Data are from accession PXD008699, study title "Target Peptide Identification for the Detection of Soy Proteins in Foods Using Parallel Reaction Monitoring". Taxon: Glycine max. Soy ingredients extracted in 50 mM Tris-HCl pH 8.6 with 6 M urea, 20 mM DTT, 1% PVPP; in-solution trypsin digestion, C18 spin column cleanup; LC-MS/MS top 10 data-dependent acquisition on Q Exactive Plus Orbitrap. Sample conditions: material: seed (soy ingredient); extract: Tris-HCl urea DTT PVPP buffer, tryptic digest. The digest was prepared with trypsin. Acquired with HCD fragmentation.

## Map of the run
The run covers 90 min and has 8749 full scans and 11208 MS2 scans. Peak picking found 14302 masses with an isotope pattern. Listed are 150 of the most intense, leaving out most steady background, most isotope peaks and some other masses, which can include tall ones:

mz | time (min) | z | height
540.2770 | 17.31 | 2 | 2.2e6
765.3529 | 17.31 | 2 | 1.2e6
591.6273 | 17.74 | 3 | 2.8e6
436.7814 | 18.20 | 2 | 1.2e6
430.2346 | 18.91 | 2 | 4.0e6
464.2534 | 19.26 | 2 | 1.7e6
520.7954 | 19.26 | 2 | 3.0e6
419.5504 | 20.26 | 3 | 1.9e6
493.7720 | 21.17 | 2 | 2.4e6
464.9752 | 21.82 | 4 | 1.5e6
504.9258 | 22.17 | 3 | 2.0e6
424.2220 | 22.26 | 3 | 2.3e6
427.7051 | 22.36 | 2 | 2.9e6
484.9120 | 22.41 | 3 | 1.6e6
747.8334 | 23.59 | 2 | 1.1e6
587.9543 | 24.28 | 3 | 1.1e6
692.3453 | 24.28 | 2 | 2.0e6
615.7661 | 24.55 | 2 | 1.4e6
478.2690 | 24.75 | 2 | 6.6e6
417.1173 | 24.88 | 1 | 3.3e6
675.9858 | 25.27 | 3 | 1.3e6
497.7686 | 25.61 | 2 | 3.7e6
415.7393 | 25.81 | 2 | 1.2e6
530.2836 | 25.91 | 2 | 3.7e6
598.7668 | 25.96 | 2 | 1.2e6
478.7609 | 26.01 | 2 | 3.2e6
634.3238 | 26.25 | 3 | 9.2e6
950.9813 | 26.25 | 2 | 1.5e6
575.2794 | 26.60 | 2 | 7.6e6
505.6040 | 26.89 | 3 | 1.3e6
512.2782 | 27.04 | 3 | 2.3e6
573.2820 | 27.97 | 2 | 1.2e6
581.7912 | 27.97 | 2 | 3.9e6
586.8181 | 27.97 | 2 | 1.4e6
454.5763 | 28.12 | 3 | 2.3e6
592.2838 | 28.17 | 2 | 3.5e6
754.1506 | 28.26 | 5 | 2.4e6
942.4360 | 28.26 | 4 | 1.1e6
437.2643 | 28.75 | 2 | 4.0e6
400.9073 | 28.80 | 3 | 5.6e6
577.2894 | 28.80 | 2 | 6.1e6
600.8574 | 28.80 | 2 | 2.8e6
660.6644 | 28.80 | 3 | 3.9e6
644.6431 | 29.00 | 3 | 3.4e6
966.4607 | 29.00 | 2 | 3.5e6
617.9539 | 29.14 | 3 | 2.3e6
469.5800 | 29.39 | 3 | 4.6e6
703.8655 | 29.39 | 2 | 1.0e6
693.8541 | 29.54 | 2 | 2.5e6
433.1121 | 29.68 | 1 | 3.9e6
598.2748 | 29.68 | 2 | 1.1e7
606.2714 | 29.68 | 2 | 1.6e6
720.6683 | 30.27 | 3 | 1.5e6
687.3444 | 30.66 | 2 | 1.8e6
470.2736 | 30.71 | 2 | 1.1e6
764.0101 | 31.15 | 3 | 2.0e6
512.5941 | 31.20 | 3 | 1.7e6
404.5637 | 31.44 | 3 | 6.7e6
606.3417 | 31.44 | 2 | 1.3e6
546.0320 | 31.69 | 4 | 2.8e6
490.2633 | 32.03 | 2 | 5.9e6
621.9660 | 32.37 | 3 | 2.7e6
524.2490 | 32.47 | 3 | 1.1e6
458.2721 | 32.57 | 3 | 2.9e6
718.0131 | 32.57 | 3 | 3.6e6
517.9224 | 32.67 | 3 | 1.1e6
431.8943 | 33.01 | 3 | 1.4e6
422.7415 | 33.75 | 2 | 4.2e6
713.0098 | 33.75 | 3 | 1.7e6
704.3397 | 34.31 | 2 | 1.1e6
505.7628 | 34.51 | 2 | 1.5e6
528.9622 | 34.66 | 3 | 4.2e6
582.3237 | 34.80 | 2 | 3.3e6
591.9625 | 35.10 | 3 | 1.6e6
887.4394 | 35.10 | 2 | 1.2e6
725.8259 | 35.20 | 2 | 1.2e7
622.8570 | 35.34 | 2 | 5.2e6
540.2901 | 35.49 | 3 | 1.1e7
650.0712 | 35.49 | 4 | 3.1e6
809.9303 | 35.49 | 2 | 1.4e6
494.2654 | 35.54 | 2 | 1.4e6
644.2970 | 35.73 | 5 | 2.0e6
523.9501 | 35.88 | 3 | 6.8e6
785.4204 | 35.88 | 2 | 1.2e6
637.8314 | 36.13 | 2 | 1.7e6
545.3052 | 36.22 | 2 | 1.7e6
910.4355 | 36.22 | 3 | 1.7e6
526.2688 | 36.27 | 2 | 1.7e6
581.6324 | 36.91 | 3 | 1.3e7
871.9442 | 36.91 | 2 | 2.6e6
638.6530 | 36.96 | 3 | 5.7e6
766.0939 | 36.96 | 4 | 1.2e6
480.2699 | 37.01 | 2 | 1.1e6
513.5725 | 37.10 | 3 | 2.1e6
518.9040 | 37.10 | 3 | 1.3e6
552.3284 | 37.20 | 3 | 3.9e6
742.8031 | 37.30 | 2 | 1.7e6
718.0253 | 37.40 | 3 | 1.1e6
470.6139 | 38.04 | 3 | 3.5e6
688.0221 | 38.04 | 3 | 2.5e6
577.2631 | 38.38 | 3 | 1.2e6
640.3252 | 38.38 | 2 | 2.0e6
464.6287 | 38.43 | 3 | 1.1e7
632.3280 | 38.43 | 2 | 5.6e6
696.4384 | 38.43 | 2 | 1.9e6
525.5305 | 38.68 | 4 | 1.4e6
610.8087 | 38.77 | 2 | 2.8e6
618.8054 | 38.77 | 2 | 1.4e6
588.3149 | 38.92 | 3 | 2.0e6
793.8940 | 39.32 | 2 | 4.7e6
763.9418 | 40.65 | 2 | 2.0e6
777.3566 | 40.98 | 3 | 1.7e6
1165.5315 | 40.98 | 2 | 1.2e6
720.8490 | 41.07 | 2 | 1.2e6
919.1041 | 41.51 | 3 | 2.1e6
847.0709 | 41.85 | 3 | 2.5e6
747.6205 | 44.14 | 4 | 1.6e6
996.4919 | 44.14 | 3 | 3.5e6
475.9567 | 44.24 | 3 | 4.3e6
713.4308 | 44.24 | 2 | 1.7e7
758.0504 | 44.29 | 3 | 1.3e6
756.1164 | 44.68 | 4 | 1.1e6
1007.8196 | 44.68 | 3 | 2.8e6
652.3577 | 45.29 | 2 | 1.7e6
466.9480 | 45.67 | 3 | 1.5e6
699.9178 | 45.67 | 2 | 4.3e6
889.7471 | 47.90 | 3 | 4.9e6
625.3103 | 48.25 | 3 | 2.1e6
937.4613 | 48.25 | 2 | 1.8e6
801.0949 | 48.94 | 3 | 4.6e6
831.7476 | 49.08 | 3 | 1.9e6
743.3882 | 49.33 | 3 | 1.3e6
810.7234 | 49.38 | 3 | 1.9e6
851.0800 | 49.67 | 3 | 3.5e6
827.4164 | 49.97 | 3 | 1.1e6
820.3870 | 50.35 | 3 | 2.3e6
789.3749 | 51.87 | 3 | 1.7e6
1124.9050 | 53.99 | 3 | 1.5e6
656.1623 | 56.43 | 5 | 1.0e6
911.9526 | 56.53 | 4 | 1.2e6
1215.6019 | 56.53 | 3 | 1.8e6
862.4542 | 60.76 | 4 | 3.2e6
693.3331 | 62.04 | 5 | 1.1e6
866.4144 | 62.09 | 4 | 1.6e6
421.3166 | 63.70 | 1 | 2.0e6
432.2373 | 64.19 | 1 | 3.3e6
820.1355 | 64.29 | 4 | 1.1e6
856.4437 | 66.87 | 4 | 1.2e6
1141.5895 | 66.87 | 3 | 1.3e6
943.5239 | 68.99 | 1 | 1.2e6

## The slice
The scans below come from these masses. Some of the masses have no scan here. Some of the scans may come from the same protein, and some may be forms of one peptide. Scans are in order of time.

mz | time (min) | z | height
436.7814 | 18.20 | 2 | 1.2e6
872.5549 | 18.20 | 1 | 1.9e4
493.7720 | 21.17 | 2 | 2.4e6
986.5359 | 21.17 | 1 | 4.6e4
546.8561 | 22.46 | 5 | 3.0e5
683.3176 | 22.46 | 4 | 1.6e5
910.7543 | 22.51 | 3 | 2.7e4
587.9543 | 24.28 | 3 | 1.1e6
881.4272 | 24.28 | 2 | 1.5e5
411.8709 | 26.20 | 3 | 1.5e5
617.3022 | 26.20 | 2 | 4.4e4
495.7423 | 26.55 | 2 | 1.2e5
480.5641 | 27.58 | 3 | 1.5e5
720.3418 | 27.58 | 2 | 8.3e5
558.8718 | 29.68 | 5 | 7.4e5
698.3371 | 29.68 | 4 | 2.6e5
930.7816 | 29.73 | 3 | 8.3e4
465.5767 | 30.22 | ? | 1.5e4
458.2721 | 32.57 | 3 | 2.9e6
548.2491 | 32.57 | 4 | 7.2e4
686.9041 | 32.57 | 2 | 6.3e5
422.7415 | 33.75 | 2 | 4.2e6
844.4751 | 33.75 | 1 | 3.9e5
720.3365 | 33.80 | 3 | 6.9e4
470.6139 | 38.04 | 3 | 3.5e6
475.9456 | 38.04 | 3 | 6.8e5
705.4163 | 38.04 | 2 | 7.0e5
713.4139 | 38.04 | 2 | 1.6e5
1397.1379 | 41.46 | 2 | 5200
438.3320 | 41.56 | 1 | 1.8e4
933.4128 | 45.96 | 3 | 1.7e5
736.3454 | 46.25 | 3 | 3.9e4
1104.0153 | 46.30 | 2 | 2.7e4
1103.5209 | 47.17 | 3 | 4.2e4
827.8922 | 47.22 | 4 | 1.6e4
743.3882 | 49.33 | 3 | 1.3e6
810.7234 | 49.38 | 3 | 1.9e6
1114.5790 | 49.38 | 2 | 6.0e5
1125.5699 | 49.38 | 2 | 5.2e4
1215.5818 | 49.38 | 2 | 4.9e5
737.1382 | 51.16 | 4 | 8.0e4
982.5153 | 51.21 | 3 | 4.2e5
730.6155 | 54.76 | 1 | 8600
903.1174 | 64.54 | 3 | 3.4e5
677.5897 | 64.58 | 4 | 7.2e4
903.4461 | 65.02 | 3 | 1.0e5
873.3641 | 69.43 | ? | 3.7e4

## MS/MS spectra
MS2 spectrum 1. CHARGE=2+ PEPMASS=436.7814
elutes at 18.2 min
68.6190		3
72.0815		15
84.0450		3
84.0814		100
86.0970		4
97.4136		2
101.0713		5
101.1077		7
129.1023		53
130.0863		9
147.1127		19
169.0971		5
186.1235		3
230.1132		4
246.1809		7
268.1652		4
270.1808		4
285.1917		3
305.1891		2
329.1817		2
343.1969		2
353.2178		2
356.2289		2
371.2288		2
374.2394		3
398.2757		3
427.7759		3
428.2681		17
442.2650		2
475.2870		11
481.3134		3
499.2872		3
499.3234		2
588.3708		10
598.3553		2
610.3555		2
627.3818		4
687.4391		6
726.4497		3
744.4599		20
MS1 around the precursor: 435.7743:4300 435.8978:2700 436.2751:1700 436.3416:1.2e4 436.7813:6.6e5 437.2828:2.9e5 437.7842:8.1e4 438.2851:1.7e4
Matched peaks:
y1 +K 147.11
y2 +V 246.18
y3 +Q 374.24
y4 +T 475.29
y5 +I 588.37
y6 +V 687.44
y7 +G 744.46
b2 +KG 186.12
b3 +V 285.19
b4 +I 398.28
b5 +T 499.32
b6 +Q 627.38
b7 +V 726.45
y1-18 129.10
y1-17 130.09
y3-18 356.23
b2-17 169.10
b3-17 268.17
b5-18 481.31
b6-17 610.36
b6-18^2 305.19
a1 101.11
precursor-18^2 427.78
precursor-17^2 428.27
internal TQ 230.11
internal GVI 270.18
internal TQV 329.18
internal ITQ 343.20
internal GVIT 371.23
internal VITQ 442.27
V immonium 72.08
Q-17 immonium 84.05
K-17 immonium 84.08
L/I immonium 86.10
Q immonium 101.07
Leading candidate: KGVITQVK
Confidence: confident
Also possible: n/a
From: P34 probable thiol protease (P22895)

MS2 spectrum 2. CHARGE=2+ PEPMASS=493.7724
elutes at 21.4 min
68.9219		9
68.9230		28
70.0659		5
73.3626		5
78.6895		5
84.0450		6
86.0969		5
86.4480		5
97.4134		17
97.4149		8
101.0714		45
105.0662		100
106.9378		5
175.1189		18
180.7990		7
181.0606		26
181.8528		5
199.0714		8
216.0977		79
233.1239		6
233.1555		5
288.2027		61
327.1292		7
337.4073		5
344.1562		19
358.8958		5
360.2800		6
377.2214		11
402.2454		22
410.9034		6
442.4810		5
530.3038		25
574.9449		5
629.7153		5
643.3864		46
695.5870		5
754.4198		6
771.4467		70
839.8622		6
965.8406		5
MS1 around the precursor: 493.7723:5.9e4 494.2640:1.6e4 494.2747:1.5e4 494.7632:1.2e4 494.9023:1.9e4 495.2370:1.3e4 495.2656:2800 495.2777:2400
Matched peaks:
y1 +R 175.12
y2 +L 288.20
y3 +N 402.25
y4 +Q 530.30
y5 +L 643.39
y6 +Q 771.45
b2 +SQ 216.10
b3 +Q 344.16
y6-17 754.42
b2-17 199.07
b3-17 327.13
Q-17 immonium 84.05
L/I immonium 86.10
Q immonium 101.07
Leading candidate: SQQLQNLR
Confidence: confident
Also possible: n/a
From: Beta-conglycinin alpha' subunit (CG-1, P11827)

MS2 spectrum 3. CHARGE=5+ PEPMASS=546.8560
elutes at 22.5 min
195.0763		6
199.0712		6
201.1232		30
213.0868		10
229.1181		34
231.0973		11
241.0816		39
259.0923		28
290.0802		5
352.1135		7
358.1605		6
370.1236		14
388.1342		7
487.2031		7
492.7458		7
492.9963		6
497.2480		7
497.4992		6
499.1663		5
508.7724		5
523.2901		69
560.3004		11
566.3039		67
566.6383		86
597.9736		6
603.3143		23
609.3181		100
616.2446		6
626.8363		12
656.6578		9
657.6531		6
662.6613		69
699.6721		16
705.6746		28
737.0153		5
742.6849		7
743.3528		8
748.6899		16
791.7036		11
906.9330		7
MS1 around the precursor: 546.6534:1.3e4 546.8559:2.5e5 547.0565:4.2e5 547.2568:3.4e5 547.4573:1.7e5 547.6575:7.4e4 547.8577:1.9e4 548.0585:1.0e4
Matched peaks:
y8^2 508.77
y13^3 523.29
y14^3 +E 566.30
y15^3 +E 609.32
y16^3 +C(cam) 662.66
y17^3 +E 705.67
y18^3 +E 748.69
y19^3 +E 791.70
b2 +VE 229.12
b3 +E 358.16
b4 +E 487.20
b5 +E 616.24
y10-17^2 626.84
a2 201.12
internal EE-28 231.10
internal EE-18 241.08
internal EE 259.09
internal EC(cam) 290.08
internal EEE-18 370.12
internal EEE 388.13
y14^3+i 566.64
Leading candidate: VEEEEEC(cam)EEGQIPRPRPQHPER
Confidence: probable
Also possible: n/a
From: Beta-conglycinin alpha' subunit (CG-1, P11827)

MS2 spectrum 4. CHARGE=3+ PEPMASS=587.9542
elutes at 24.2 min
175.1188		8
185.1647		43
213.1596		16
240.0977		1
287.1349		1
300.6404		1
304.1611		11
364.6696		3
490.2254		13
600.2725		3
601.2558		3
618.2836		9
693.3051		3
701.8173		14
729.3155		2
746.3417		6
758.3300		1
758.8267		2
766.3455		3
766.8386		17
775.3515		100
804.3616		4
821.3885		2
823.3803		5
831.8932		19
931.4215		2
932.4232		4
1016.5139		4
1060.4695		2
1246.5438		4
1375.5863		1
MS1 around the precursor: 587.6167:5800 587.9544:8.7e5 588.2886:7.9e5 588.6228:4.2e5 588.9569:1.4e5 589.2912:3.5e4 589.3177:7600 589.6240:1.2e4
Matched peaks:
y1 +R 175.12
y2 +E 304.16
y4 +GE 490.23
y5 +Q 618.28
y6 +Q 746.34
y8 +GQ 931.42
y9 +E 1060.47
y12^2 +GRE 701.82
y13^2 +F 775.35
y14^2 +L 831.89
b2 +VL 213.16
b9 1016.51
y2-17 287.13
y5-18 600.27
y5-17 601.26
y5-18^2 300.64
y6-17 729.32
y6-18^2 364.67
y12-17^2 693.31
y13-18^2 766.35
y13-17^2 766.84
y14-17^2 823.38
a2 185.16
Leading candidate: VLFGREEGQQQGEER
Confidence: confident
Also possible: n/a
From: Beta-conglycinin alpha' subunit (CG-1, P11827)

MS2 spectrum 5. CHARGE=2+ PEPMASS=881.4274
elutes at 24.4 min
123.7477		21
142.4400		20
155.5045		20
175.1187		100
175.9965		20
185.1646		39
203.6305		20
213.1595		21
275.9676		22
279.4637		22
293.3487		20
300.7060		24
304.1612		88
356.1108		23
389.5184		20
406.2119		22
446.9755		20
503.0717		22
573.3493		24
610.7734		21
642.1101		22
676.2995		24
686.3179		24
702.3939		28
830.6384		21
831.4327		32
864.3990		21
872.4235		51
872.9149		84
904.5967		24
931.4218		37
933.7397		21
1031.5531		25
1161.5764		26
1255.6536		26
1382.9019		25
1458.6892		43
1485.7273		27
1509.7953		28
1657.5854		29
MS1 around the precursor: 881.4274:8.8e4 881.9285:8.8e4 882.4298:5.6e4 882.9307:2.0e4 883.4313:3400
Same neutral mass as scan 4, at another charge and at about the same time. Shared peaks include scan 4's b2, y1, y2 and y8.
Matched peaks:
y1 +R 175.12
y2 +E 304.16
y8 931.42
b2 +VL 213.16
b5 +FGR 573.35
b6 +E 702.39
b7 +E 831.43
b13 1458.69
a2 185.16
precursor-18^2 872.42
precursor-17^2 872.91
Leading candidate: VLFGREEGQQQGEER
Confidence: probable
Also possible: n/a
From: Beta-conglycinin alpha' subunit (CG-1, P11827)

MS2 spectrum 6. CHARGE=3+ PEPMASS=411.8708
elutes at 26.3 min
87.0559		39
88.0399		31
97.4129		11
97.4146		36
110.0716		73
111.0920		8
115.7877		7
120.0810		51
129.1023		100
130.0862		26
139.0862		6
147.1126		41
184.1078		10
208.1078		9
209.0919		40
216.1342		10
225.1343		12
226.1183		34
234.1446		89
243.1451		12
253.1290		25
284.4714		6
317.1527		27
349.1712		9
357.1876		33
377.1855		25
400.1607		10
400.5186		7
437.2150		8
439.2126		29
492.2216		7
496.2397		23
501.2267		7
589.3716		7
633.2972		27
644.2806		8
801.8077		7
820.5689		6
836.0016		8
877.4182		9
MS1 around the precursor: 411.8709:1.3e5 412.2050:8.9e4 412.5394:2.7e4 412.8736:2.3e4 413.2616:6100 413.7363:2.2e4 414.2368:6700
Matched peaks:
y1 +K 147.11
y2 +S 234.14
y3 +N(deam) 349.17
y4 +F 496.24
y5 +H 633.30
y5^2 317.15
y7 +PF 877.42
y7^2 439.21
b2 +NK 243.15
b3 +N 357.19
y1-18 129.10
y1-17 130.09
y2-18 216.13
b2-18 225.13
b2-17 226.12
b4-17 437.22
b8-17^2 492.22
a1 87.06
internal HFN(deam) 400.16
internal PFHFN(deam) 644.28
H immonium 110.07
F immonium 120.08
Leading candidate: NKNPFHFN(deam)SK
Confidence: confident
Also possible: n/a
From: Beta-conglycinin alpha' subunit (CG-1, P11827)

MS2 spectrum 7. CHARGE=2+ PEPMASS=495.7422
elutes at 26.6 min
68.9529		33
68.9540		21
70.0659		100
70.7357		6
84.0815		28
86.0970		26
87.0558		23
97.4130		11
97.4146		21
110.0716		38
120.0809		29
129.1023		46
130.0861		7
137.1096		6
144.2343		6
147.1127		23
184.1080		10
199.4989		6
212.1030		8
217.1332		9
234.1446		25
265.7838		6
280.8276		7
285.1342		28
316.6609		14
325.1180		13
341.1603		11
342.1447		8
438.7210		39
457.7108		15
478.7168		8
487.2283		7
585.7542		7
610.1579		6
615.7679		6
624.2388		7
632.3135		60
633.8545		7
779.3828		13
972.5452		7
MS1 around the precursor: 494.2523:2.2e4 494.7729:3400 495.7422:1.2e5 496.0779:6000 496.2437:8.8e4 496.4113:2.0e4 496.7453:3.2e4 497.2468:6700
Matched peaks:
y1 +K 147.11
y2 +S 234.14
y5 +HFN 632.31
y5^2 316.66
y6 +F 779.38
y7^2 +P 438.72
b2 +NP 212.10
y1-18 129.10
y1-17 130.09
b3-18 341.16
b3-17 342.14
a1 87.06
a2 184.11
precursor-17^2 487.23
internal FH 285.13
P immonium 70.07
K-17 immonium 84.08
H immonium 110.07
F immonium 120.08
Leading candidate: NPFHFNSK
Confidence: confident
Also possible: n/a
From: Beta-conglycinin alpha' subunit (CG-1, P11827)

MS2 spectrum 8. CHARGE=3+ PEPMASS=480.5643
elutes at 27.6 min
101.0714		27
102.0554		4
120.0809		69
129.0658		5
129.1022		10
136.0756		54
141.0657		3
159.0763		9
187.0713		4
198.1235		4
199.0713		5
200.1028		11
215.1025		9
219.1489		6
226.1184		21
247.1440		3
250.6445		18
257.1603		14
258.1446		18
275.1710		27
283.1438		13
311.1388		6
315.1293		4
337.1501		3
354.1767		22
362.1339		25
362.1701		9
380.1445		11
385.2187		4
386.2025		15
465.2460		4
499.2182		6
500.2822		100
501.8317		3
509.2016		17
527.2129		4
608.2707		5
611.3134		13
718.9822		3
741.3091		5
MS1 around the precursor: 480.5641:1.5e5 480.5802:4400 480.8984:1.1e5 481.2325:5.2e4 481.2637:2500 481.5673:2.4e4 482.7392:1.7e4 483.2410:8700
Matched peaks:
y2 +QK 275.17
y4 +PQ 500.28
y4^2 250.64
b3 +ESY 380.14
b4 +F 527.21
b6 +VD 741.31
y1-18 129.10
y2-18 257.16
y2-17 258.14
y3-18 385.22
y3-17 386.20
y5-17 611.31
b2-18 199.07
b3-18 362.13
b4-18 509.20
b5-18 608.27
a1 102.06
a4 499.22
internal DA-28 159.08
internal DA 187.07
internal QP-28 198.12
internal AQ 200.10
internal VD 215.10
internal FV-28 219.15
internal QP 226.12
internal FV 247.14
internal YF-28 283.14
internal YF 311.14
internal DAQ 315.13
internal QPQ 354.18
internal FVD 362.17
Q immonium 101.07
F immonium 120.08
Y immonium 136.08
Leading candidate: ESYFVDAQPQQK
Confidence: probable
Also possible: n/a
From: Beta-conglycinin alpha' subunit (CG-1, P11827) (or a close relative)

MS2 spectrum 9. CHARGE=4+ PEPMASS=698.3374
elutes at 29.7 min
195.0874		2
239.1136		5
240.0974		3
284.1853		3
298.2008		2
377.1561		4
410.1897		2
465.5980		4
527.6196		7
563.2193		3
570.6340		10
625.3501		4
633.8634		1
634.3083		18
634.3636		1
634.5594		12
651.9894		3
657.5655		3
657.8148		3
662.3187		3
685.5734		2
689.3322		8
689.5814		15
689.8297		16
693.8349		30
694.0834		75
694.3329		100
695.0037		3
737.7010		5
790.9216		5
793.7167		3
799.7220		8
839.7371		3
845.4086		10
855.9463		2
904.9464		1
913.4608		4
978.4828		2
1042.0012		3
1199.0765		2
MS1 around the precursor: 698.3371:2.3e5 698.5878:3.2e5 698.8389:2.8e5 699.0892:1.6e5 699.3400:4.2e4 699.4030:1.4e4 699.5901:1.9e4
Matched peaks:
y10^2 633.86
y11^3 +Q 465.60
y13^2 +GE 790.92
y13^3 527.62
y14^3 +E 570.63
y16^3 +ED 651.99
y17^2 +E 1042.00
y17^3 695.00
y18^3 +K 737.70
y20^2 +GE 1199.08
y20^3 799.72
y21^3 +H 845.41
y21^4 634.31
y10-17^2 625.35
b2-18 239.11
b2-17 240.10
b3-17 377.16
b5-17 563.22
b7-18^2 410.19
precursor-18^4 693.83
precursor-17^4 694.08
internal HG 195.09
y10^2+i 634.36
y21^4+i 634.56
precursor-17^4+i 694.33
Leading candidate: QQHGEKEEDEGEQPRPFPFPRPR
Confidence: probable
Also possible: n/a
From: Beta-conglycinin alpha' subunit (CG-1, P11827)

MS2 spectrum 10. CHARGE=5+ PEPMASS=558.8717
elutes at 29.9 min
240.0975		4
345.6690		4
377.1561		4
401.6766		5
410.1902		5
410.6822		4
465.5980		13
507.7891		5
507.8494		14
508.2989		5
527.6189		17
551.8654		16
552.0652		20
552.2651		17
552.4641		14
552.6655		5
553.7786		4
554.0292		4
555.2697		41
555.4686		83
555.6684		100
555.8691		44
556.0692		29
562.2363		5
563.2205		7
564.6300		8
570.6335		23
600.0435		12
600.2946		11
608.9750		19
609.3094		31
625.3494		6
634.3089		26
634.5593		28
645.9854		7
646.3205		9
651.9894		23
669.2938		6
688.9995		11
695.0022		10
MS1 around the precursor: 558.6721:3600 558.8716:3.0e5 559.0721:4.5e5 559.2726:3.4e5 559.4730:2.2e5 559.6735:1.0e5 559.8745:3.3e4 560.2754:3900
Same neutral mass as scan 9, at another charge and at about the same time. The peaks in common include scan 9's y11^3, y13^3, y14^3, y16^3 and y17^3.
Matched peaks:
y11^3 465.60
y13^3 +GE 527.62
y14^3 +E 570.63
y15^3 +D 608.98
y16^3 +E 651.99
y17^3 +E 695.00
y4-17 508.30
y10-17^2 625.35
b2-17 240.10
b3-17 377.16
b5-18 562.24
b5-17 563.22
b6-18^2 345.67
b7-18^2 410.19
b7-17^2 410.68
precursor-18^5 555.27
precursor-17^5 555.47
precursor-17^5+i 555.67
precursor-17^5+2i 555.87
precursor-17^5+3i 556.07
y15^3+i 609.31
Leading candidate: QQHGEKEEDEGEQPRPFPFPRPR
Confidence: probable
Also possible: n/a
From: Beta-conglycinin alpha' subunit (CG-1, P11827)

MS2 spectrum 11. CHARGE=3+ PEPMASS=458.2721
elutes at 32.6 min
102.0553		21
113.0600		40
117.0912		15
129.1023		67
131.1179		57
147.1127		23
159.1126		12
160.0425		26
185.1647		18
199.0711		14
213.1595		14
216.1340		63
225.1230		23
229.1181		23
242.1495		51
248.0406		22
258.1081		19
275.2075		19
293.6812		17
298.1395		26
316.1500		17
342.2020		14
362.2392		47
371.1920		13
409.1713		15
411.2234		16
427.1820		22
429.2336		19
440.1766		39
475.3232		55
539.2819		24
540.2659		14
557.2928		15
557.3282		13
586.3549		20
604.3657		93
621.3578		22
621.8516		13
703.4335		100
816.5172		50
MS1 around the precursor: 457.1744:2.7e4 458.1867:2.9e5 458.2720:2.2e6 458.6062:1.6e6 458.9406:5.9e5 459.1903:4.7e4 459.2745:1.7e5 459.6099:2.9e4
Matched peaks:
y1 +K 147.11
y2 +K 275.21
y3 +S 362.24
y4 +I 475.32
y5 +E 604.37
y6 +V 703.43
y7 +I 816.52
b2 +LQ 242.15
b3 +E 371.19
b5 +SV 557.29
y1-18 129.10
y5-18 586.35
y5-18^2 293.68
y10-18^2 557.33
y11-18^2 621.36
y11-17^2 621.85
b2-17 225.12
b5-18 539.28
b5-17 540.27
internal VI-28 185.16
internal VI 213.16
internal SK 216.13
internal VE 229.12
internal QE 258.11
internal ESV-18 298.14
internal ESV 316.15
internal IVE 342.20
internal ESVI 429.23
E immonium 102.06
Leading candidate: LQESVIVEISKK
Confidence: confident
Also possible: n/a
From: Beta-conglycinin alpha' subunit (CG-1, P11827)

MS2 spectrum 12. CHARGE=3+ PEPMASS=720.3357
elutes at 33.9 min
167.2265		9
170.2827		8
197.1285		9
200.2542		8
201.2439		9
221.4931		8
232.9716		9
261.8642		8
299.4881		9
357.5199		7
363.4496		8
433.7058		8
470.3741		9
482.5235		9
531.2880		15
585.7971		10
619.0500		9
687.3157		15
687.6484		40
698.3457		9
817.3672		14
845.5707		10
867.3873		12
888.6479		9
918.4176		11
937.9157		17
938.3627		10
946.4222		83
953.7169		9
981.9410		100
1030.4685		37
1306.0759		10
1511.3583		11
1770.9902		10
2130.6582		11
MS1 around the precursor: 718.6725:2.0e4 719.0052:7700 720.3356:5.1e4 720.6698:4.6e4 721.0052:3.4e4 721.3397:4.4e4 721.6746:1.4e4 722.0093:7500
Matched peaks:
y4 531.29
y14^2 867.39
y16^2 +GT 946.42
y17^2 +A 981.94
y18^2 +P 1030.47
y18^3 687.32
b2 +VP 197.13
y16-17^2 937.92
Leading candidate: VPAGTTYYVVNPDNDENLR, carrying a sodium ion in place of a proton (+21.982 Da) at an undetermined site
Confidence: possible
Also possible: n/a
From: Beta-conglycinin alpha' subunit (CG-1, P11827), if the peptide is right

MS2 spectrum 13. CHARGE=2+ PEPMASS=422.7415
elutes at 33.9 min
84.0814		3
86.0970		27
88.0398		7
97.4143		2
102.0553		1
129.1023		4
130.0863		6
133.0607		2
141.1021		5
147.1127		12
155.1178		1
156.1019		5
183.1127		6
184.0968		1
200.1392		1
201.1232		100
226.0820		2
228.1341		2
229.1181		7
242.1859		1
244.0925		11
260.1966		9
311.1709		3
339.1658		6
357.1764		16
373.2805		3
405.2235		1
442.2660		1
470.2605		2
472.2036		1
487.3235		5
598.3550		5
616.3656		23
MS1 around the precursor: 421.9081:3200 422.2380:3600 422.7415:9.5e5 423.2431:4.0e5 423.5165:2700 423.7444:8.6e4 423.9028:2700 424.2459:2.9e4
Matched peaks:
y1 +K 147.11
y2 +I 260.20
y3 +L 373.28
y4 +N 487.32
y5 +E 616.37
b2 +DI 229.12
b4 +EN 472.20
y1-18 129.10
y1-17 130.09
y2-18 242.19
y5-18 598.36
a1 88.04
a2 201.12
internal NL-28 200.14
internal EN-18 226.08
internal NL 228.13
internal EN 244.09
internal IEN-18 339.17
internal IEN 357.18
internal IENL 470.26
K-17 immonium 84.08
L/I immonium 86.10
E immonium 102.06
Leading candidate: DIENLIK
Confidence: probable
Also possible: n/a
From: Beta-conglycinin alpha' subunit (CG-1, P11827)

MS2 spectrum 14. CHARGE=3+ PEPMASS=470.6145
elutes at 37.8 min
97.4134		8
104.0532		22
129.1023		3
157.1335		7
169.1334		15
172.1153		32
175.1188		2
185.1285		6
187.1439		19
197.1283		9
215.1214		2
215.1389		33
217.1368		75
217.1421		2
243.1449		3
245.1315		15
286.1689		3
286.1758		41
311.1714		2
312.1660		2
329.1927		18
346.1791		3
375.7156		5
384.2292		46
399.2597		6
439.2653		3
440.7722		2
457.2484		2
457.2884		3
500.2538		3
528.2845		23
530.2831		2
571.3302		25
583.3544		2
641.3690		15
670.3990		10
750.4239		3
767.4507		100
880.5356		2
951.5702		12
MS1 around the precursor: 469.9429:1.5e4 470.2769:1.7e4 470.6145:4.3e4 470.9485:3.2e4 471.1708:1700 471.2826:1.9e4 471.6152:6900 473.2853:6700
Matched peaks:
y1 +R 175.12
y3 +PG 329.19
y4 +K 457.29
y5 +N 571.33
y5^2 286.17
y6 +V 670.40
y7 +P 767.45
y7^2 384.23
y8 +I 880.54
y8^2 440.77
y9 +A 951.57
y11^2 +TL 583.35
b2 +MI 245.13
b3 +T 346.18
y3-17 312.17
y7-17 750.42
y7-17^2 375.72
a2 217.14
internal LA-28 157.13
internal PV-28 169.13
internal LA 185.13
internal IT-28 187.14
internal PV 197.13
internal IT 215.14
internal NK 243.14
internal TLA 286.18
internal PVN 311.17
internal ITLA 399.26
internal PVNK 439.27
M immonium 104.05
Leading candidate: MITLAIPVNKPGR
Confidence: confident
Also possible: n/a
From: Beta-conglycinin alpha' subunit (CG-1, P11827)

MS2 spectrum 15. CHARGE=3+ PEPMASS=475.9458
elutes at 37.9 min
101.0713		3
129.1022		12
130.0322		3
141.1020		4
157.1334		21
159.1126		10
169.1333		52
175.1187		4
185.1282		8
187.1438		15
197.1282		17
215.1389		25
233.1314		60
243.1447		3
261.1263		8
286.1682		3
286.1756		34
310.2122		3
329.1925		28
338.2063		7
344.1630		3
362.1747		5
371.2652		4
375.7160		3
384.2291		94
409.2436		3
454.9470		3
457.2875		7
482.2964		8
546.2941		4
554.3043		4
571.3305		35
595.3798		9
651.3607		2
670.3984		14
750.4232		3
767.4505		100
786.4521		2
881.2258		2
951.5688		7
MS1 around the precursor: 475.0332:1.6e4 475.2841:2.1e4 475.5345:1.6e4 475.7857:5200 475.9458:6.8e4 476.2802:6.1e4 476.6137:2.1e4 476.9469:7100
Compared with scan 14, this peptide measures about 15.99 Da heavier. Shared peaks include scan 14's y3, y4, y5, y5^2, y6, y7, y7^2 and y9. Moved by the same mass: that scan's b2 to 261.13, b3 to 362.17.
Matched peaks:
y1 +R 175.12
y3 +PG 329.19
y4 +K 457.29
y5 +N 571.33
y5^2 286.17
y6 +V 670.40
y7 +P 767.45
y7^2 384.23
y9 +AI 951.57
b2 +M(ox)I 261.13
b3 +T 362.17
b5 +LA 546.29
y5-17 554.30
y7-17 750.42
y7-17^2 375.72
b2-64 197.13
b3-18 344.16
b5-64 482.30
b6-64 595.38
a2 233.13
internal LA-28 157.13
internal LA 185.13
internal IT-28 187.14
internal IT 215.14
internal NK 243.14
internal TLA 286.18
internal IPV 310.21
Leading candidate: M(ox)ITLAIPVNKPGR
Confidence: confident
Also possible: n/a
From: Beta-conglycinin alpha' subunit (CG-1, P11827)

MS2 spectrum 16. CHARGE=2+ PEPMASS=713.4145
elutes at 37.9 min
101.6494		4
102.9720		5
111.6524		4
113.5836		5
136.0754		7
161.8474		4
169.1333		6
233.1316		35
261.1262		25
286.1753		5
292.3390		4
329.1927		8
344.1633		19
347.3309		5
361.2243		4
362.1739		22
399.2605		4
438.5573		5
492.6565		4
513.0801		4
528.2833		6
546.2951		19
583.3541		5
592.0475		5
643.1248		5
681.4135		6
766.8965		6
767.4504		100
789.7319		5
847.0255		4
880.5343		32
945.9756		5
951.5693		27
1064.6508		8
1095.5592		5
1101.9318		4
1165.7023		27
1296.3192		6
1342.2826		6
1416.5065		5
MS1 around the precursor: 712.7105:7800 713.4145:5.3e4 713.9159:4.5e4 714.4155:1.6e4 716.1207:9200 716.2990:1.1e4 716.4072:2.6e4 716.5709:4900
Same neutral mass as scan 15, in a different charge state and at about the same time. Shared peaks include that scan's b2, b3, b5, y3, y7 and y9.
Matched peaks:
y3 +PGR 329.19
y7 767.45
y8 +I 880.53
y9 +A 951.57
y10 +L 1064.65
y11 +T 1165.70
y11^2 583.35
b2 +M(ox)I 261.13
b3 +T 362.17
b5 +LA 546.30
b3-18 344.16
b5-18 528.28
a2 233.13
precursor-64^2 681.41
internal TLA 286.18
internal ITLA 399.26
Leading candidate: M(ox)ITLAIPVNKPGR
Confidence: confident
Also possible: n/a
From: Beta-conglycinin alpha' subunit (CG-1, P11827)

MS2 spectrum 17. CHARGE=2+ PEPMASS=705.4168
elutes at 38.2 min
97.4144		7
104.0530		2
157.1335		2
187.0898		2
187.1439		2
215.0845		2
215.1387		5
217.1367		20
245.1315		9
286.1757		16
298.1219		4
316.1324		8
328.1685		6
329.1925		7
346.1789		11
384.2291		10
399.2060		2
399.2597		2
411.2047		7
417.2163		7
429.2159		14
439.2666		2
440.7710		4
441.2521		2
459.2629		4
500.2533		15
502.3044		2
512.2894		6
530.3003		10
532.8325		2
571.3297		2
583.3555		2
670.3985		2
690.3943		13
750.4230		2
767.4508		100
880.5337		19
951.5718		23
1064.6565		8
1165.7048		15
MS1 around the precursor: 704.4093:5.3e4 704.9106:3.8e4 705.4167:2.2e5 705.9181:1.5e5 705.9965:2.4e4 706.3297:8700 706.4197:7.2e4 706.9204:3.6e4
The same neutral mass as scan 14, at another charge and at about the same time. The peaks in common include that scan's y5, y6, y7, y7^2, y8, y8^2, y9 and y11^2.
Matched peaks:
y3 +PGR 329.19
y5 +NK 571.33
y6 +V 670.40
y7 +P 767.45
y7^2 384.23
y8 +I 880.53
y8^2 440.77
y9 +A 951.57
y10 +L 1064.66
y10^2 532.83
y11 +T 1165.70
y11^2 583.36
b2 +MI 245.13
b3 +T 346.18
b4 +L 459.26
b5 +A 530.30
y7-17 750.42
b3-18 328.17
b4-18 441.25
b5-18 512.29
a2 217.14
a5 502.30
internal IT-28 187.14
internal IT 215.14
internal TLA 286.18
internal ITLA 399.26
internal PVNK 439.27
M immonium 104.05
Leading candidate: MITLAIPVNKPGR
Confidence: confident
Also possible: n/a
From: Beta-conglycinin alpha' subunit (CG-1, P11827)

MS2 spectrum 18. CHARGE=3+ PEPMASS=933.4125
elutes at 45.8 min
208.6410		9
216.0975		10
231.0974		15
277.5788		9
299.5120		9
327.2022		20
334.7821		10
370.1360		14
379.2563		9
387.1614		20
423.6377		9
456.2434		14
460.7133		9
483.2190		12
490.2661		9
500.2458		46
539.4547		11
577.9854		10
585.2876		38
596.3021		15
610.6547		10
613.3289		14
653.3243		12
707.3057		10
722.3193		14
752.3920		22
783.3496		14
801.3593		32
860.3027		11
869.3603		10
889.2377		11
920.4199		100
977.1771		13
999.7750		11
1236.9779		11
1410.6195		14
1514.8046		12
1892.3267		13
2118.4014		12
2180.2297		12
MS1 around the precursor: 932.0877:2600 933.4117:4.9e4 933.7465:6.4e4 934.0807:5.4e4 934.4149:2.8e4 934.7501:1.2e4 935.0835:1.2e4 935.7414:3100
Matched peaks:
y6 722.32
y8 +PT 920.42
y8^2 460.71
b2 +NT 216.10
b4 +GN 387.16
b5 +L 500.25
b6 +L 613.33
b13 1410.62
y2-18 231.10
b4-17 370.14
b5-17 483.22
b6-17 596.30
b7-17 653.32
b8-17 752.39
internal PTK 327.20
internal PTKE 456.24
internal YPTK 490.27
internal PTKEE 585.29
Leading candidate: NTGNLLGVC(cam)GM(ox)NYFASYPTKEESET
Confidence: probable
Also possible: n/a
From: P34 probable thiol protease (P22895)

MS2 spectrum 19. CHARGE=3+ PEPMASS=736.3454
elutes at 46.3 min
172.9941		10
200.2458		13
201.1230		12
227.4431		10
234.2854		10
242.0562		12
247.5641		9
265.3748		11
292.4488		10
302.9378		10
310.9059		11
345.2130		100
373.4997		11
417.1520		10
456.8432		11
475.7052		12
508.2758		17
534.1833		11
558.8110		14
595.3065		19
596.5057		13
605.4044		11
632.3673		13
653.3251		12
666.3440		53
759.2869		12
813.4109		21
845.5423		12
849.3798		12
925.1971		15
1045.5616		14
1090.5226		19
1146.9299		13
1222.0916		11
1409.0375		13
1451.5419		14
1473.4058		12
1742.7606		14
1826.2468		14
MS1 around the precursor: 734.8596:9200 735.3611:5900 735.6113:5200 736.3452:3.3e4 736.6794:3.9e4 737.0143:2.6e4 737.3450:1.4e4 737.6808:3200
Matched peaks:
y3 +PTK 345.21
y4 +Y 508.28
y5 +S 595.31
y6 +A 666.34
y7 +F 813.41
y9 +NY 1090.52
b7-17 653.33
Leading candidate: NTGNLLGVC(cam)GMNYFASYPTK
Confidence: probable
Also possible: n/a
From: P34 probable thiol protease (P22895)

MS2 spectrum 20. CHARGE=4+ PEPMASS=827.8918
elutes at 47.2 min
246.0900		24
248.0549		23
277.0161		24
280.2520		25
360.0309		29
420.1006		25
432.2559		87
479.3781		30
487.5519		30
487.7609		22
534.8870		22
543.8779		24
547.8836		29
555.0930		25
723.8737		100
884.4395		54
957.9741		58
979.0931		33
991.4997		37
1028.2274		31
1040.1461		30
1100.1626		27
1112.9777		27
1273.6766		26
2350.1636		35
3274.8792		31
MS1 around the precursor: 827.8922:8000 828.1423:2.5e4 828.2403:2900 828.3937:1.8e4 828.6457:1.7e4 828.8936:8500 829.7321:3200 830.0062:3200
Matched peaks:
y4 432.26
y9 991.50
y13^2 723.87
y16^2 +ASY 884.44
y17^2 +F 957.97
Leading candidate: NTGNLLGVC(cam)GMNYFASYPTKEESETLVSAR
Confidence: possible
Also possible: n/a
From: P34 probable thiol protease (P22895), if the peptide is right

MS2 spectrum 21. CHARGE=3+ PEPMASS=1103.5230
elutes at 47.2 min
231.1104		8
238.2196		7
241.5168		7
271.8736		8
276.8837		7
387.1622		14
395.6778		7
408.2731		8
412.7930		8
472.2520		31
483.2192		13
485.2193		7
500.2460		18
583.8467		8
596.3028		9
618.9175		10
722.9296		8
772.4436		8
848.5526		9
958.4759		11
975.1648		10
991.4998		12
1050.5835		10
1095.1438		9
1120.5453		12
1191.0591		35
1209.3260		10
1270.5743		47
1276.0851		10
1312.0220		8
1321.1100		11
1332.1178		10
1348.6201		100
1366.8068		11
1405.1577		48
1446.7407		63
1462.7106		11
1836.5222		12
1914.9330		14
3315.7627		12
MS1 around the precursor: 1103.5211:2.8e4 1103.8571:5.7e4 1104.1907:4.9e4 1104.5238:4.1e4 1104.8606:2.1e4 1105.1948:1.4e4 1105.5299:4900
Matched peaks:
y9 991.50
y10 +E 1120.55
y13 +PTK 1446.74
y17 1914.93
y22^2 1270.57
y24^2 +GV 1348.62
y25^2 +L 1405.16
b4 387.16
b5 +L 500.25
b5-17 483.22
b6-17 596.30
a5 472.25
Leading candidate: NTGNLLGVC(cam)GMNYFASYPTKEESETLVSAR
Confidence: probable
Also possible: n/a
From: P34 probable thiol protease (P22895)

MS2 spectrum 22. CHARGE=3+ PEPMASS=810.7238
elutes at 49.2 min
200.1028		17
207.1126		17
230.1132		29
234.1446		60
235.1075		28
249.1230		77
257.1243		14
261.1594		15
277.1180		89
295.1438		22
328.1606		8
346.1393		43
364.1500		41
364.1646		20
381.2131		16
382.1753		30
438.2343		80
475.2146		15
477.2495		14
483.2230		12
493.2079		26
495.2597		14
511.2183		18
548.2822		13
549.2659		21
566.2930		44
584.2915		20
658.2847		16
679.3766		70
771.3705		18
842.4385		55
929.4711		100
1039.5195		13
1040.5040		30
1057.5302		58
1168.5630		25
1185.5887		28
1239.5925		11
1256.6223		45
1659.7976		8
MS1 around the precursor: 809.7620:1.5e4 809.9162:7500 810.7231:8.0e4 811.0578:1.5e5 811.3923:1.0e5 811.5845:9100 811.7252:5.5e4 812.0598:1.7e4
Matched peaks:
y2 +SK 234.14
y3 +F 381.21
y4 +G 438.23
y5 +Q 566.29
y6 +L 679.38
y7 +Y 842.44
y8 +S 929.47
y9 +Q 1057.53
y10 +Q 1185.59
y11 +A 1256.62
y15 1659.80
b2 +FE 277.12
b3 +S 364.15
b4 +F 511.22
b5 +F 658.28
b6 +L 771.37
y5-18 548.28
y5-17 549.27
y9-18 1039.52
y9-17 1040.50
y10-17 1168.56
y10-18^2 584.29
y11-17 1239.59
b3-18 346.14
b4-18 493.21
a2 249.12
a4 483.22
internal QA 200.10
internal SF-28 207.11
internal TQ 230.11
internal SF 235.11
internal QQ 257.12
internal FL 261.16
internal FF 295.14
internal QAQ 328.16
internal SFF-18 364.16
internal SFF 382.18
internal SFFL 495.26
Leading candidate: FESFFLSSTQAQQSYLQGFSK
Confidence: confident
Also possible: n/a
From: Beta-conglycinin alpha' subunit (CG-1, P11827)

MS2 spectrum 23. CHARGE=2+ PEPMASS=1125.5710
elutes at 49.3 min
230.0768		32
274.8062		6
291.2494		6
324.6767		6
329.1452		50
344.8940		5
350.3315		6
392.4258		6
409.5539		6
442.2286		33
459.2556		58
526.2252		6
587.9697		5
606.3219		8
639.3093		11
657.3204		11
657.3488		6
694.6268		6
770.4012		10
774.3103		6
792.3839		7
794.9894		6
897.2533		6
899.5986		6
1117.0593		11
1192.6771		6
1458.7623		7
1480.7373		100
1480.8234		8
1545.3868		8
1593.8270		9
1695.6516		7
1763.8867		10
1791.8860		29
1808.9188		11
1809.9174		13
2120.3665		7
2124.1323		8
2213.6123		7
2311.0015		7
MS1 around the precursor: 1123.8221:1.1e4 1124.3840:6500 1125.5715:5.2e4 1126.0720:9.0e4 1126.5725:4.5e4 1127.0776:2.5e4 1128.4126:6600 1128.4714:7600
Matched peaks:
y5 459.26
y6 +F 606.32
y14 1480.74
y15 +I 1593.83
y17 +SQ 1808.92
b2 +DN 230.08
b3 +V 329.15
b4 +I 442.23
b6 +SQ 657.32
b7 +I 770.40
b16 1791.89
b6-18 639.31
a16 1763.89
precursor-17^2 1117.06
y17+i 1809.92
Leading candidate: DNVISQIPSQVQELAFPGSAK with a sodium ion in place of a proton (+21.982 Da) (unlocalised)
Confidence: possible
Also possible: n/a
From: Beta-conglycinin alpha' subunit (CG-1, P11827), if the peptide is right

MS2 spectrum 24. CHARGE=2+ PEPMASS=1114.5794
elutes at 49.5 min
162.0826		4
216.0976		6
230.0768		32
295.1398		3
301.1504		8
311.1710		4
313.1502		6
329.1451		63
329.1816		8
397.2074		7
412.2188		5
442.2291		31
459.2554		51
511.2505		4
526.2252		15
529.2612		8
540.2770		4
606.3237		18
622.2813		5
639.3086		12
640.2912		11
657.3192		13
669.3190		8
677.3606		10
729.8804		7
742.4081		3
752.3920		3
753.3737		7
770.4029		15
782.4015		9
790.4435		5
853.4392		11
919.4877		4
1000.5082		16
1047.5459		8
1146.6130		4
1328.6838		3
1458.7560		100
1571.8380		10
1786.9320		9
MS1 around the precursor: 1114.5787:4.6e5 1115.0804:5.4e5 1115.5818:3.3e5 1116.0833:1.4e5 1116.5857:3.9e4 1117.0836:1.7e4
Matched peaks:
y5 459.26
y6 +F 606.32
y7 +A 677.36
y8 +L 790.44
y9 +E 919.49
y10 +Q 1047.55
y11 +V 1146.61
y14 +PSQ 1458.76
y14^2 729.88
y15 +I 1571.84
y17 +SQ 1786.93
b2 +DN 230.08
b3 +V 329.15
b4 +I 442.23
b5 +S 529.26
b6 +Q 657.32
b7 +I 770.40
b5-18 511.25
b6-18 639.31
b6-17 640.29
b7-18 752.39
b7-17 753.37
a3 301.15
a7 742.41
internal SQ 216.10
internal PSQ-18 295.14
internal ISQ-18 311.17
internal PSQ 313.15
internal ISQ 329.18
internal PSQV 412.22
internal PSQVQ 540.28
internal PSQVQE 669.32
Leading candidate: DNVISQIPSQVQELAFPGSAK
Confidence: confident
Also possible: n/a
From: Beta-conglycinin alpha' subunit (CG-1, P11827)

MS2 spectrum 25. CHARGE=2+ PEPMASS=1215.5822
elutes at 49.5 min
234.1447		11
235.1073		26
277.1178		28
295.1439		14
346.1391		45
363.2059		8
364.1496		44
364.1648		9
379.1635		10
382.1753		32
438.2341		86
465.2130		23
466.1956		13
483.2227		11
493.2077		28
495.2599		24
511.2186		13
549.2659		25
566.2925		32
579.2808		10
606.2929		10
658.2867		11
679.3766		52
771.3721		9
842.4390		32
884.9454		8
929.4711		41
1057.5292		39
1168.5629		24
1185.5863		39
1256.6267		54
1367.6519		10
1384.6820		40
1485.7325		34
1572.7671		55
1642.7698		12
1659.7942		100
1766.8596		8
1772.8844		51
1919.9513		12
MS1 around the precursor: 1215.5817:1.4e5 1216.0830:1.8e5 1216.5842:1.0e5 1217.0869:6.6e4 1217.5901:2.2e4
The same neutral mass as scan 22, in a different charge state and at about the same time. Recurring here: scan 22's y5, y6, y7, y8, y9, y10, y11 and y15.
Matched peaks:
y2 +SK 234.14
y4 +GF 438.23
y5 +Q 566.29
y6 +L 679.38
y7 +Y 842.44
y8 +S 929.47
y9 +Q 1057.53
y10 +Q 1185.59
y11 +A 1256.63
y12 +Q 1384.68
y13 +T 1485.73
y14 +S 1572.77
y15 +S 1659.79
y16 +L 1772.88
y17 +F 1919.95
b2 +FE 277.12
b3 +S 364.15
b4 +F 511.22
b5 +F 658.29
b6 +L 771.37
y3-18 363.21
y5-17 549.27
y10-17 1168.56
y12-17 1367.65
y15-17 1642.77
b3-18 346.14
b4-18 493.21
a4 483.22
internal SF 235.11
internal FF 295.14
internal SFF-18 364.16
internal QSY 379.16
internal SFF 382.18
internal SFFL 495.26
Leading candidate: FESFFLSSTQAQQSYLQGFSK
Confidence: confident
Also possible: n/a
From: Beta-conglycinin alpha' subunit (CG-1, P11827)

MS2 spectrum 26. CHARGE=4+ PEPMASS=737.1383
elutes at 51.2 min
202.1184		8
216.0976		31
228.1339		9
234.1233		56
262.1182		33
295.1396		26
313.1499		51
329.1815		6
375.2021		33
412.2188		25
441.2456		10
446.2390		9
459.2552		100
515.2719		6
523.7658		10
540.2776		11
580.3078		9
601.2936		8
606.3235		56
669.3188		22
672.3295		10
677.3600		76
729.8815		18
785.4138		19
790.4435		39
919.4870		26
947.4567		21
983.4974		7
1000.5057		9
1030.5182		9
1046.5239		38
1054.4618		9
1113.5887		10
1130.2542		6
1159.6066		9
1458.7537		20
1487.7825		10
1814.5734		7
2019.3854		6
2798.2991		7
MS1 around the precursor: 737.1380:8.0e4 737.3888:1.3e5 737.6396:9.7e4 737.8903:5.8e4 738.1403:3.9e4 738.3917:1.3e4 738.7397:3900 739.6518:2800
Against scan 24, the neutral mass is about 717.38 Da heavier. The peaks in common include scan 24's y5, y6, y7, y8, y9, y14 and y14^2. Moved by the same mass: scan 24's b2 to 947.46 (b9 here), b3 to 1046.52 (b10 here), b4 to 1159.61 (b11 here), b7 to 1487.78 (b14 here).
Matched peaks:
y5 459.26
y6 +F 606.32
y7 +A 677.36
y8 +L 790.44
y9 +E 919.49
y14 1458.75
y14^2 729.88
b2 +NF 262.12
b3 +L 375.20
b4 +A 446.24
b9 947.46
b10 +V 1046.52
b10^2 523.77
b11 +I 1159.61
b11^2 580.31
b14 +SQI 1487.78
y5-18 441.25
y10-17 1030.52
y10-18^2 515.27
a2 234.12
internal SQ 216.10
internal QV 228.13
internal PSQ-18 295.14
internal PSQ 313.15
internal ISQ 329.18
internal PSQV 412.22
internal PSQVQ 540.28
internal PSQVQE 669.32
Leading candidate: NFLAGSKDNVISQIPSQVQELAFPGSAK
Confidence: probable
Also possible: n/a
From: Beta-conglycinin alpha' subunit (CG-1, P11827)

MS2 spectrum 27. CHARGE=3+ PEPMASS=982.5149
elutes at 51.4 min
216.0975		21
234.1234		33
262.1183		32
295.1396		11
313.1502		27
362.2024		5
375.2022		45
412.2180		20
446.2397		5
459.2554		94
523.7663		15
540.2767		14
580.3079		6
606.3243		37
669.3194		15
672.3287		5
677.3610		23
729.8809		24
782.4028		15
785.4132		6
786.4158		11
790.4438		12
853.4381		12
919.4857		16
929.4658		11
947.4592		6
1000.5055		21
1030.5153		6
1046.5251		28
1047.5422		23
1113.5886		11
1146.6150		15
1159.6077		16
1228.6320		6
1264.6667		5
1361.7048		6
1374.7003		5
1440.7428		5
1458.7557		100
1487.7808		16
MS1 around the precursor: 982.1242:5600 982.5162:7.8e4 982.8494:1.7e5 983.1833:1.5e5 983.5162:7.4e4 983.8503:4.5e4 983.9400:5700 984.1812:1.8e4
Same neutral mass as scan 26, at another charge and at about the same time. The peaks in common include that scan's b14, y5, y6, y7, y8, y9, y14 and y14^2.
Matched peaks:
y4 362.20
y5 +P 459.26
y6 +F 606.32
y7 +A 677.36
y8 +L 790.44
y9 +E 919.49
y10 +Q 1047.54
y11 +V 1146.62
y13 +SQ 1361.70
y14 +P 1458.76
y14^2 729.88
b2 +NF 262.12
b3 +L 375.20
b4 +A 446.24
b9 947.46
b10 +V 1046.53
b10^2 523.77
b11 +I 1159.61
b11^2 580.31
b13 +SQ 1374.70
b14 +I 1487.78
y10-17 1030.52
y14-18 1440.74
b12-18 1228.63
a2 234.12
internal SQ 216.10
internal PSQ-18 295.14
internal PSQ 313.15
internal PSQV 412.22
internal PSQVQ 540.28
internal PSQVQE 669.32
Leading candidate: NFLAGSKDNVISQIPSQVQELAFPGSAK
Confidence: confident
Also possible: n/a
From: Beta-conglycinin alpha' subunit (CG-1, P11827)

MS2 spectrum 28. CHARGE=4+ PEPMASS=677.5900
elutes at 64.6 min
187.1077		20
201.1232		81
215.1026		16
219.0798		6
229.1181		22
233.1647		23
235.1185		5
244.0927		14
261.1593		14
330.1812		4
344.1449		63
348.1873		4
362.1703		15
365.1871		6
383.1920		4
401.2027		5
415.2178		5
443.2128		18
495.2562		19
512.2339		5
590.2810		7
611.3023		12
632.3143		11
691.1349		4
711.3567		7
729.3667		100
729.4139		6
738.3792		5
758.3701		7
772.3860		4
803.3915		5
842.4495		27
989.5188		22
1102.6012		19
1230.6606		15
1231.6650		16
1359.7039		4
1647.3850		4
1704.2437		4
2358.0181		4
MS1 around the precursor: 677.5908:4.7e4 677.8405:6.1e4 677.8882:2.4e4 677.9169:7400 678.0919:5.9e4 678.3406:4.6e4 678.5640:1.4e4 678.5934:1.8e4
Matched peaks:
y3 +NSK 348.19
y4 +F 495.26
y5 +H 632.31
y6 +P 729.37
y6^2 365.19
y7 +L 842.45
y8 +F 989.52
y9 +L 1102.60
y11 +GA 1230.66
y12 +E 1359.70
b2 +DL 229.12
b3 +D 344.14
b4 +V 443.21
b5 +F 590.28
y6-18 711.36
b7-18 772.39
a2 201.12
a4 415.22
internal SV 187.11
internal DV 215.10
internal FL-28 233.16
internal PH 235.12
internal NE 244.09
internal FL 261.16
internal DVF 362.17
internal SVVD 401.20
y11+i 1231.67
Leading candidate: DLDVFLSVVDMNEGALFLPHFNSK
Confidence: confident
Also possible: n/a
From: Beta-conglycinin alpha' subunit (CG-1, P11827)

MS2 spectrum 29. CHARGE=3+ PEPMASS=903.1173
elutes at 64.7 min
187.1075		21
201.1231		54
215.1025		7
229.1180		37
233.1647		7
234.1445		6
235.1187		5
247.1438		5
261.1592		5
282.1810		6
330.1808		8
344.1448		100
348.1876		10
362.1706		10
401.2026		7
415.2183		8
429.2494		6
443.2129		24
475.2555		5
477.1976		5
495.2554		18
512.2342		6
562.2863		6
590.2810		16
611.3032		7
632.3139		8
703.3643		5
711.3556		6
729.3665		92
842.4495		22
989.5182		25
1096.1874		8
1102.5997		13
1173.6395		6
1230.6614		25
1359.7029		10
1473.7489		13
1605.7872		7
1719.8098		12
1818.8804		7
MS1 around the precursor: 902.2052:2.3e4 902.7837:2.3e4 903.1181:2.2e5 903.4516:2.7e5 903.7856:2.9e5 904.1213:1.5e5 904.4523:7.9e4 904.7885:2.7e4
Same neutral mass as scan 28, at another charge and at about the same time. Recurring here: scan 28's y4, y5, y6, y7, y8, y9, y11 and y12.
Matched peaks:
y2 +SK 234.14
y3 +N 348.19
y4 +F 495.26
y5 +H 632.31
y6 +P 729.37
y7 +L 842.45
y8 +F 989.52
y9 +L 1102.60
y10 +A 1173.64
y11 +G 1230.66
y12 +E 1359.70
y13 +N 1473.75
y15 +DM 1719.81
y16 +V 1818.88
b2 +DL 229.12
b3 +D 344.14
b4 +V 443.21
b5 +F 590.28
b6 +L 703.36
y6-18 711.36
a2 201.12
a4 415.22
a5 562.29
internal SV 187.11
internal DV 215.10
internal FL-28 233.16
internal PH 235.12
internal VF 247.14
internal FL 261.16
internal DVF 362.17
internal SVVD 401.20
internal LDVF 475.26
Leading candidate: DLDVFLSVVDMNEGALFLPHFNSK
Confidence: confident
Also possible: n/a
From: Beta-conglycinin alpha' subunit (CG-1, P11827)

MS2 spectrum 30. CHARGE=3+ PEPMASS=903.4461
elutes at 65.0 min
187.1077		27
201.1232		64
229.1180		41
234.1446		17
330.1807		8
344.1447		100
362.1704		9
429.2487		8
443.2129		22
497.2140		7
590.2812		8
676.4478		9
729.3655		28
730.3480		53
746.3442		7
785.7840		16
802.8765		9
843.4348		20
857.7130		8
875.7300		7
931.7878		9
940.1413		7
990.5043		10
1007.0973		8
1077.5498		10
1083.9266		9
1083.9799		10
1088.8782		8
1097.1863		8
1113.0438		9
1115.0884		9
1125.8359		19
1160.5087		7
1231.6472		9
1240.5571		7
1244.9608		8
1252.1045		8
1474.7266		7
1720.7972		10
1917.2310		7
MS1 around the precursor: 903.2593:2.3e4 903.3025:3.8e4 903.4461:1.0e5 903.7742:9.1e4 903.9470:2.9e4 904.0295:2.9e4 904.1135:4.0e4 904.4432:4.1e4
Against scan 28, this peptide measures about 0.99 Da heavier. Recurring here: scan 28's b2, b3, b4 and b5. Shifted by that mass: scan 28's y6 to 730.35, y7 to 843.43, y8 to 990.50, y11 to 1231.65.
Matched peaks:
y2 +SK 234.14
y6 730.35
y7 +L 843.43
y8 +F 990.50
y11 +GAL 1231.65
y13 +NE 1474.73
y15 +DM 1720.80
b2 +DL 229.12
b3 +D 344.14
b4 +V 443.21
b5 +F 590.28
a2 201.12
internal SV 187.11
internal DVF 362.17
internal PHFN(deam) 497.21
Leading candidate: DLDVFLSVVDMNEGALFLPHFN(deam)SK
Confidence: probable
Also possible: n/a
From: Beta-conglycinin alpha' subunit (CG-1, P11827)

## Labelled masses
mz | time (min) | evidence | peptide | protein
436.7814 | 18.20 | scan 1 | KGVITQVK | P34 probable thiol protease (P22895)
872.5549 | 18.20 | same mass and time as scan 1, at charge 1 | KGVITQVK | P34 probable thiol protease (P22895)
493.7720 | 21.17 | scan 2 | SQQLQNLR | CG-1
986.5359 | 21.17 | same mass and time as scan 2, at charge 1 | SQQLQNLR | CG-1
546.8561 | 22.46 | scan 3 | VEEEEEC(cam)EEGQIPRPRPQHPER | CG-1
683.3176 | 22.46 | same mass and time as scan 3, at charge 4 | VEEEEEC(cam)EEGQIPRPRPQHPER | CG-1
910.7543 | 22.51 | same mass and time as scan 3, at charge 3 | VEEEEEC(cam)EEGQIPRPRPQHPER | CG-1
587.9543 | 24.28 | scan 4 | VLFGREEGQQQGEER | CG-1
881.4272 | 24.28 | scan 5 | VLFGREEGQQQGEER | CG-1
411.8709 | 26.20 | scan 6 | NKNPFHFN(deam)SK | CG-1
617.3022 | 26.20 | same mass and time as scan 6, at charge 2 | NKNPFHFN(deam)SK | CG-1
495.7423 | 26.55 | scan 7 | NPFHFNSK | CG-1
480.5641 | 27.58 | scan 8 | ESYFVDAQPQQK | CG-1 (or a close relative)
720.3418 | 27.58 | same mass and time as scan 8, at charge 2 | ESYFVDAQPQQK | CG-1 (or a close relative)
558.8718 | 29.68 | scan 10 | QQHGEKEEDEGEQPRPFPFPRPR | CG-1
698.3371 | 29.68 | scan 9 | QQHGEKEEDEGEQPRPFPFPRPR | CG-1
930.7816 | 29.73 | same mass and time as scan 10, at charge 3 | QQHGEKEEDEGEQPRPFPFPRPR | CG-1
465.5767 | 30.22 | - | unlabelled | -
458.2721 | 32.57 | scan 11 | LQESVIVEISKK | CG-1
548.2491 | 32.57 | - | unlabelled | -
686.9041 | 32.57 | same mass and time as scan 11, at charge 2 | LQESVIVEISKK | CG-1
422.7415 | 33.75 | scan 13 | DIENLIK | CG-1
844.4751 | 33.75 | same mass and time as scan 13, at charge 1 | DIENLIK | CG-1
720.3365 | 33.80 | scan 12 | VPAGTTYYVVNPDNDENLR with a sodium ion in place of a proton (+21.982 Da); the site is not settled (only a guess) | CG-1, if the peptide is right
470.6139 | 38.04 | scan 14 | MITLAIPVNKPGR | CG-1
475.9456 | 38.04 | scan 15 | M(ox)ITLAIPVNKPGR | CG-1
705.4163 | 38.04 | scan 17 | MITLAIPVNKPGR | CG-1
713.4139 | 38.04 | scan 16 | M(ox)ITLAIPVNKPGR | CG-1
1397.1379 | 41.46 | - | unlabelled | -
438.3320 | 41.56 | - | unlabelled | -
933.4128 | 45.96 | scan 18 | NTGNLLGVC(cam)GM(ox)NYFASYPTKEESET | P34 probable thiol protease (P22895)
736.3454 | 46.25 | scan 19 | NTGNLLGVC(cam)GMNYFASYPTK | P34 probable thiol protease (P22895)
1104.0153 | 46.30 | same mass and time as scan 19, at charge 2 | NTGNLLGVC(cam)GMNYFASYPTK | P34 probable thiol protease (P22895)
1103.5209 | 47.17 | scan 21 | NTGNLLGVC(cam)GMNYFASYPTKEESETLVSAR | P34 probable thiol protease (P22895)
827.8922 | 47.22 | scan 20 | NTGNLLGVC(cam)GMNYFASYPTKEESETLVSAR (uncertain) | P34 probable thiol protease (P22895), if the peptide is right
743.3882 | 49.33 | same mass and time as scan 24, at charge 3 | DNVISQIPSQVQELAFPGSAK | CG-1
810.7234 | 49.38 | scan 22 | FESFFLSSTQAQQSYLQGFSK | CG-1
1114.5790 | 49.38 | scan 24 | DNVISQIPSQVQELAFPGSAK | CG-1
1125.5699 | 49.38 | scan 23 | DNVISQIPSQVQELAFPGSAK and a sodium ion in place of a proton (+21.982 Da), position not fixed by the fragments (only a guess) | CG-1, if the peptide is right
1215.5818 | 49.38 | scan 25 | FESFFLSSTQAQQSYLQGFSK | CG-1
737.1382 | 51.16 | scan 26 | NFLAGSKDNVISQIPSQVQELAFPGSAK | CG-1
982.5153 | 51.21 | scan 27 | NFLAGSKDNVISQIPSQVQELAFPGSAK | CG-1
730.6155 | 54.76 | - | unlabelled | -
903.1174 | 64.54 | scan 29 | DLDVFLSVVDMNEGALFLPHFNSK | CG-1
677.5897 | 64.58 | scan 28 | DLDVFLSVVDMNEGALFLPHFNSK | CG-1
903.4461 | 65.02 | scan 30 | DLDVFLSVVDMNEGALFLPHFN(deam)SK | CG-1
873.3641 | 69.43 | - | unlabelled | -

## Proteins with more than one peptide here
- Scans 1, 18, 19 and 21: 4 peptides of P34 probable thiol protease (P22895). These scans cover residues 144-151 and 338-367 of its 379 residues. Scan 20 may belong here too.
- Scans 2, 3, 4, 5, 6, 7, 8, 9, 10, 11, 13, 14, 15, 16, 17, 22, 24, 25, 26, 27, 28, 29 and 30: 14 peptides of Beta-conglycinin alpha' subunit (CG-1, P11827). These scans cover residues 63-84, 87-109, 208-217, 240-247, 322-355, 372-398, 451-474, 553-587 and 591-602 of its 621 residues. 1 of the peptides could also come from a close relative. Scans 12 and 23 may belong here too.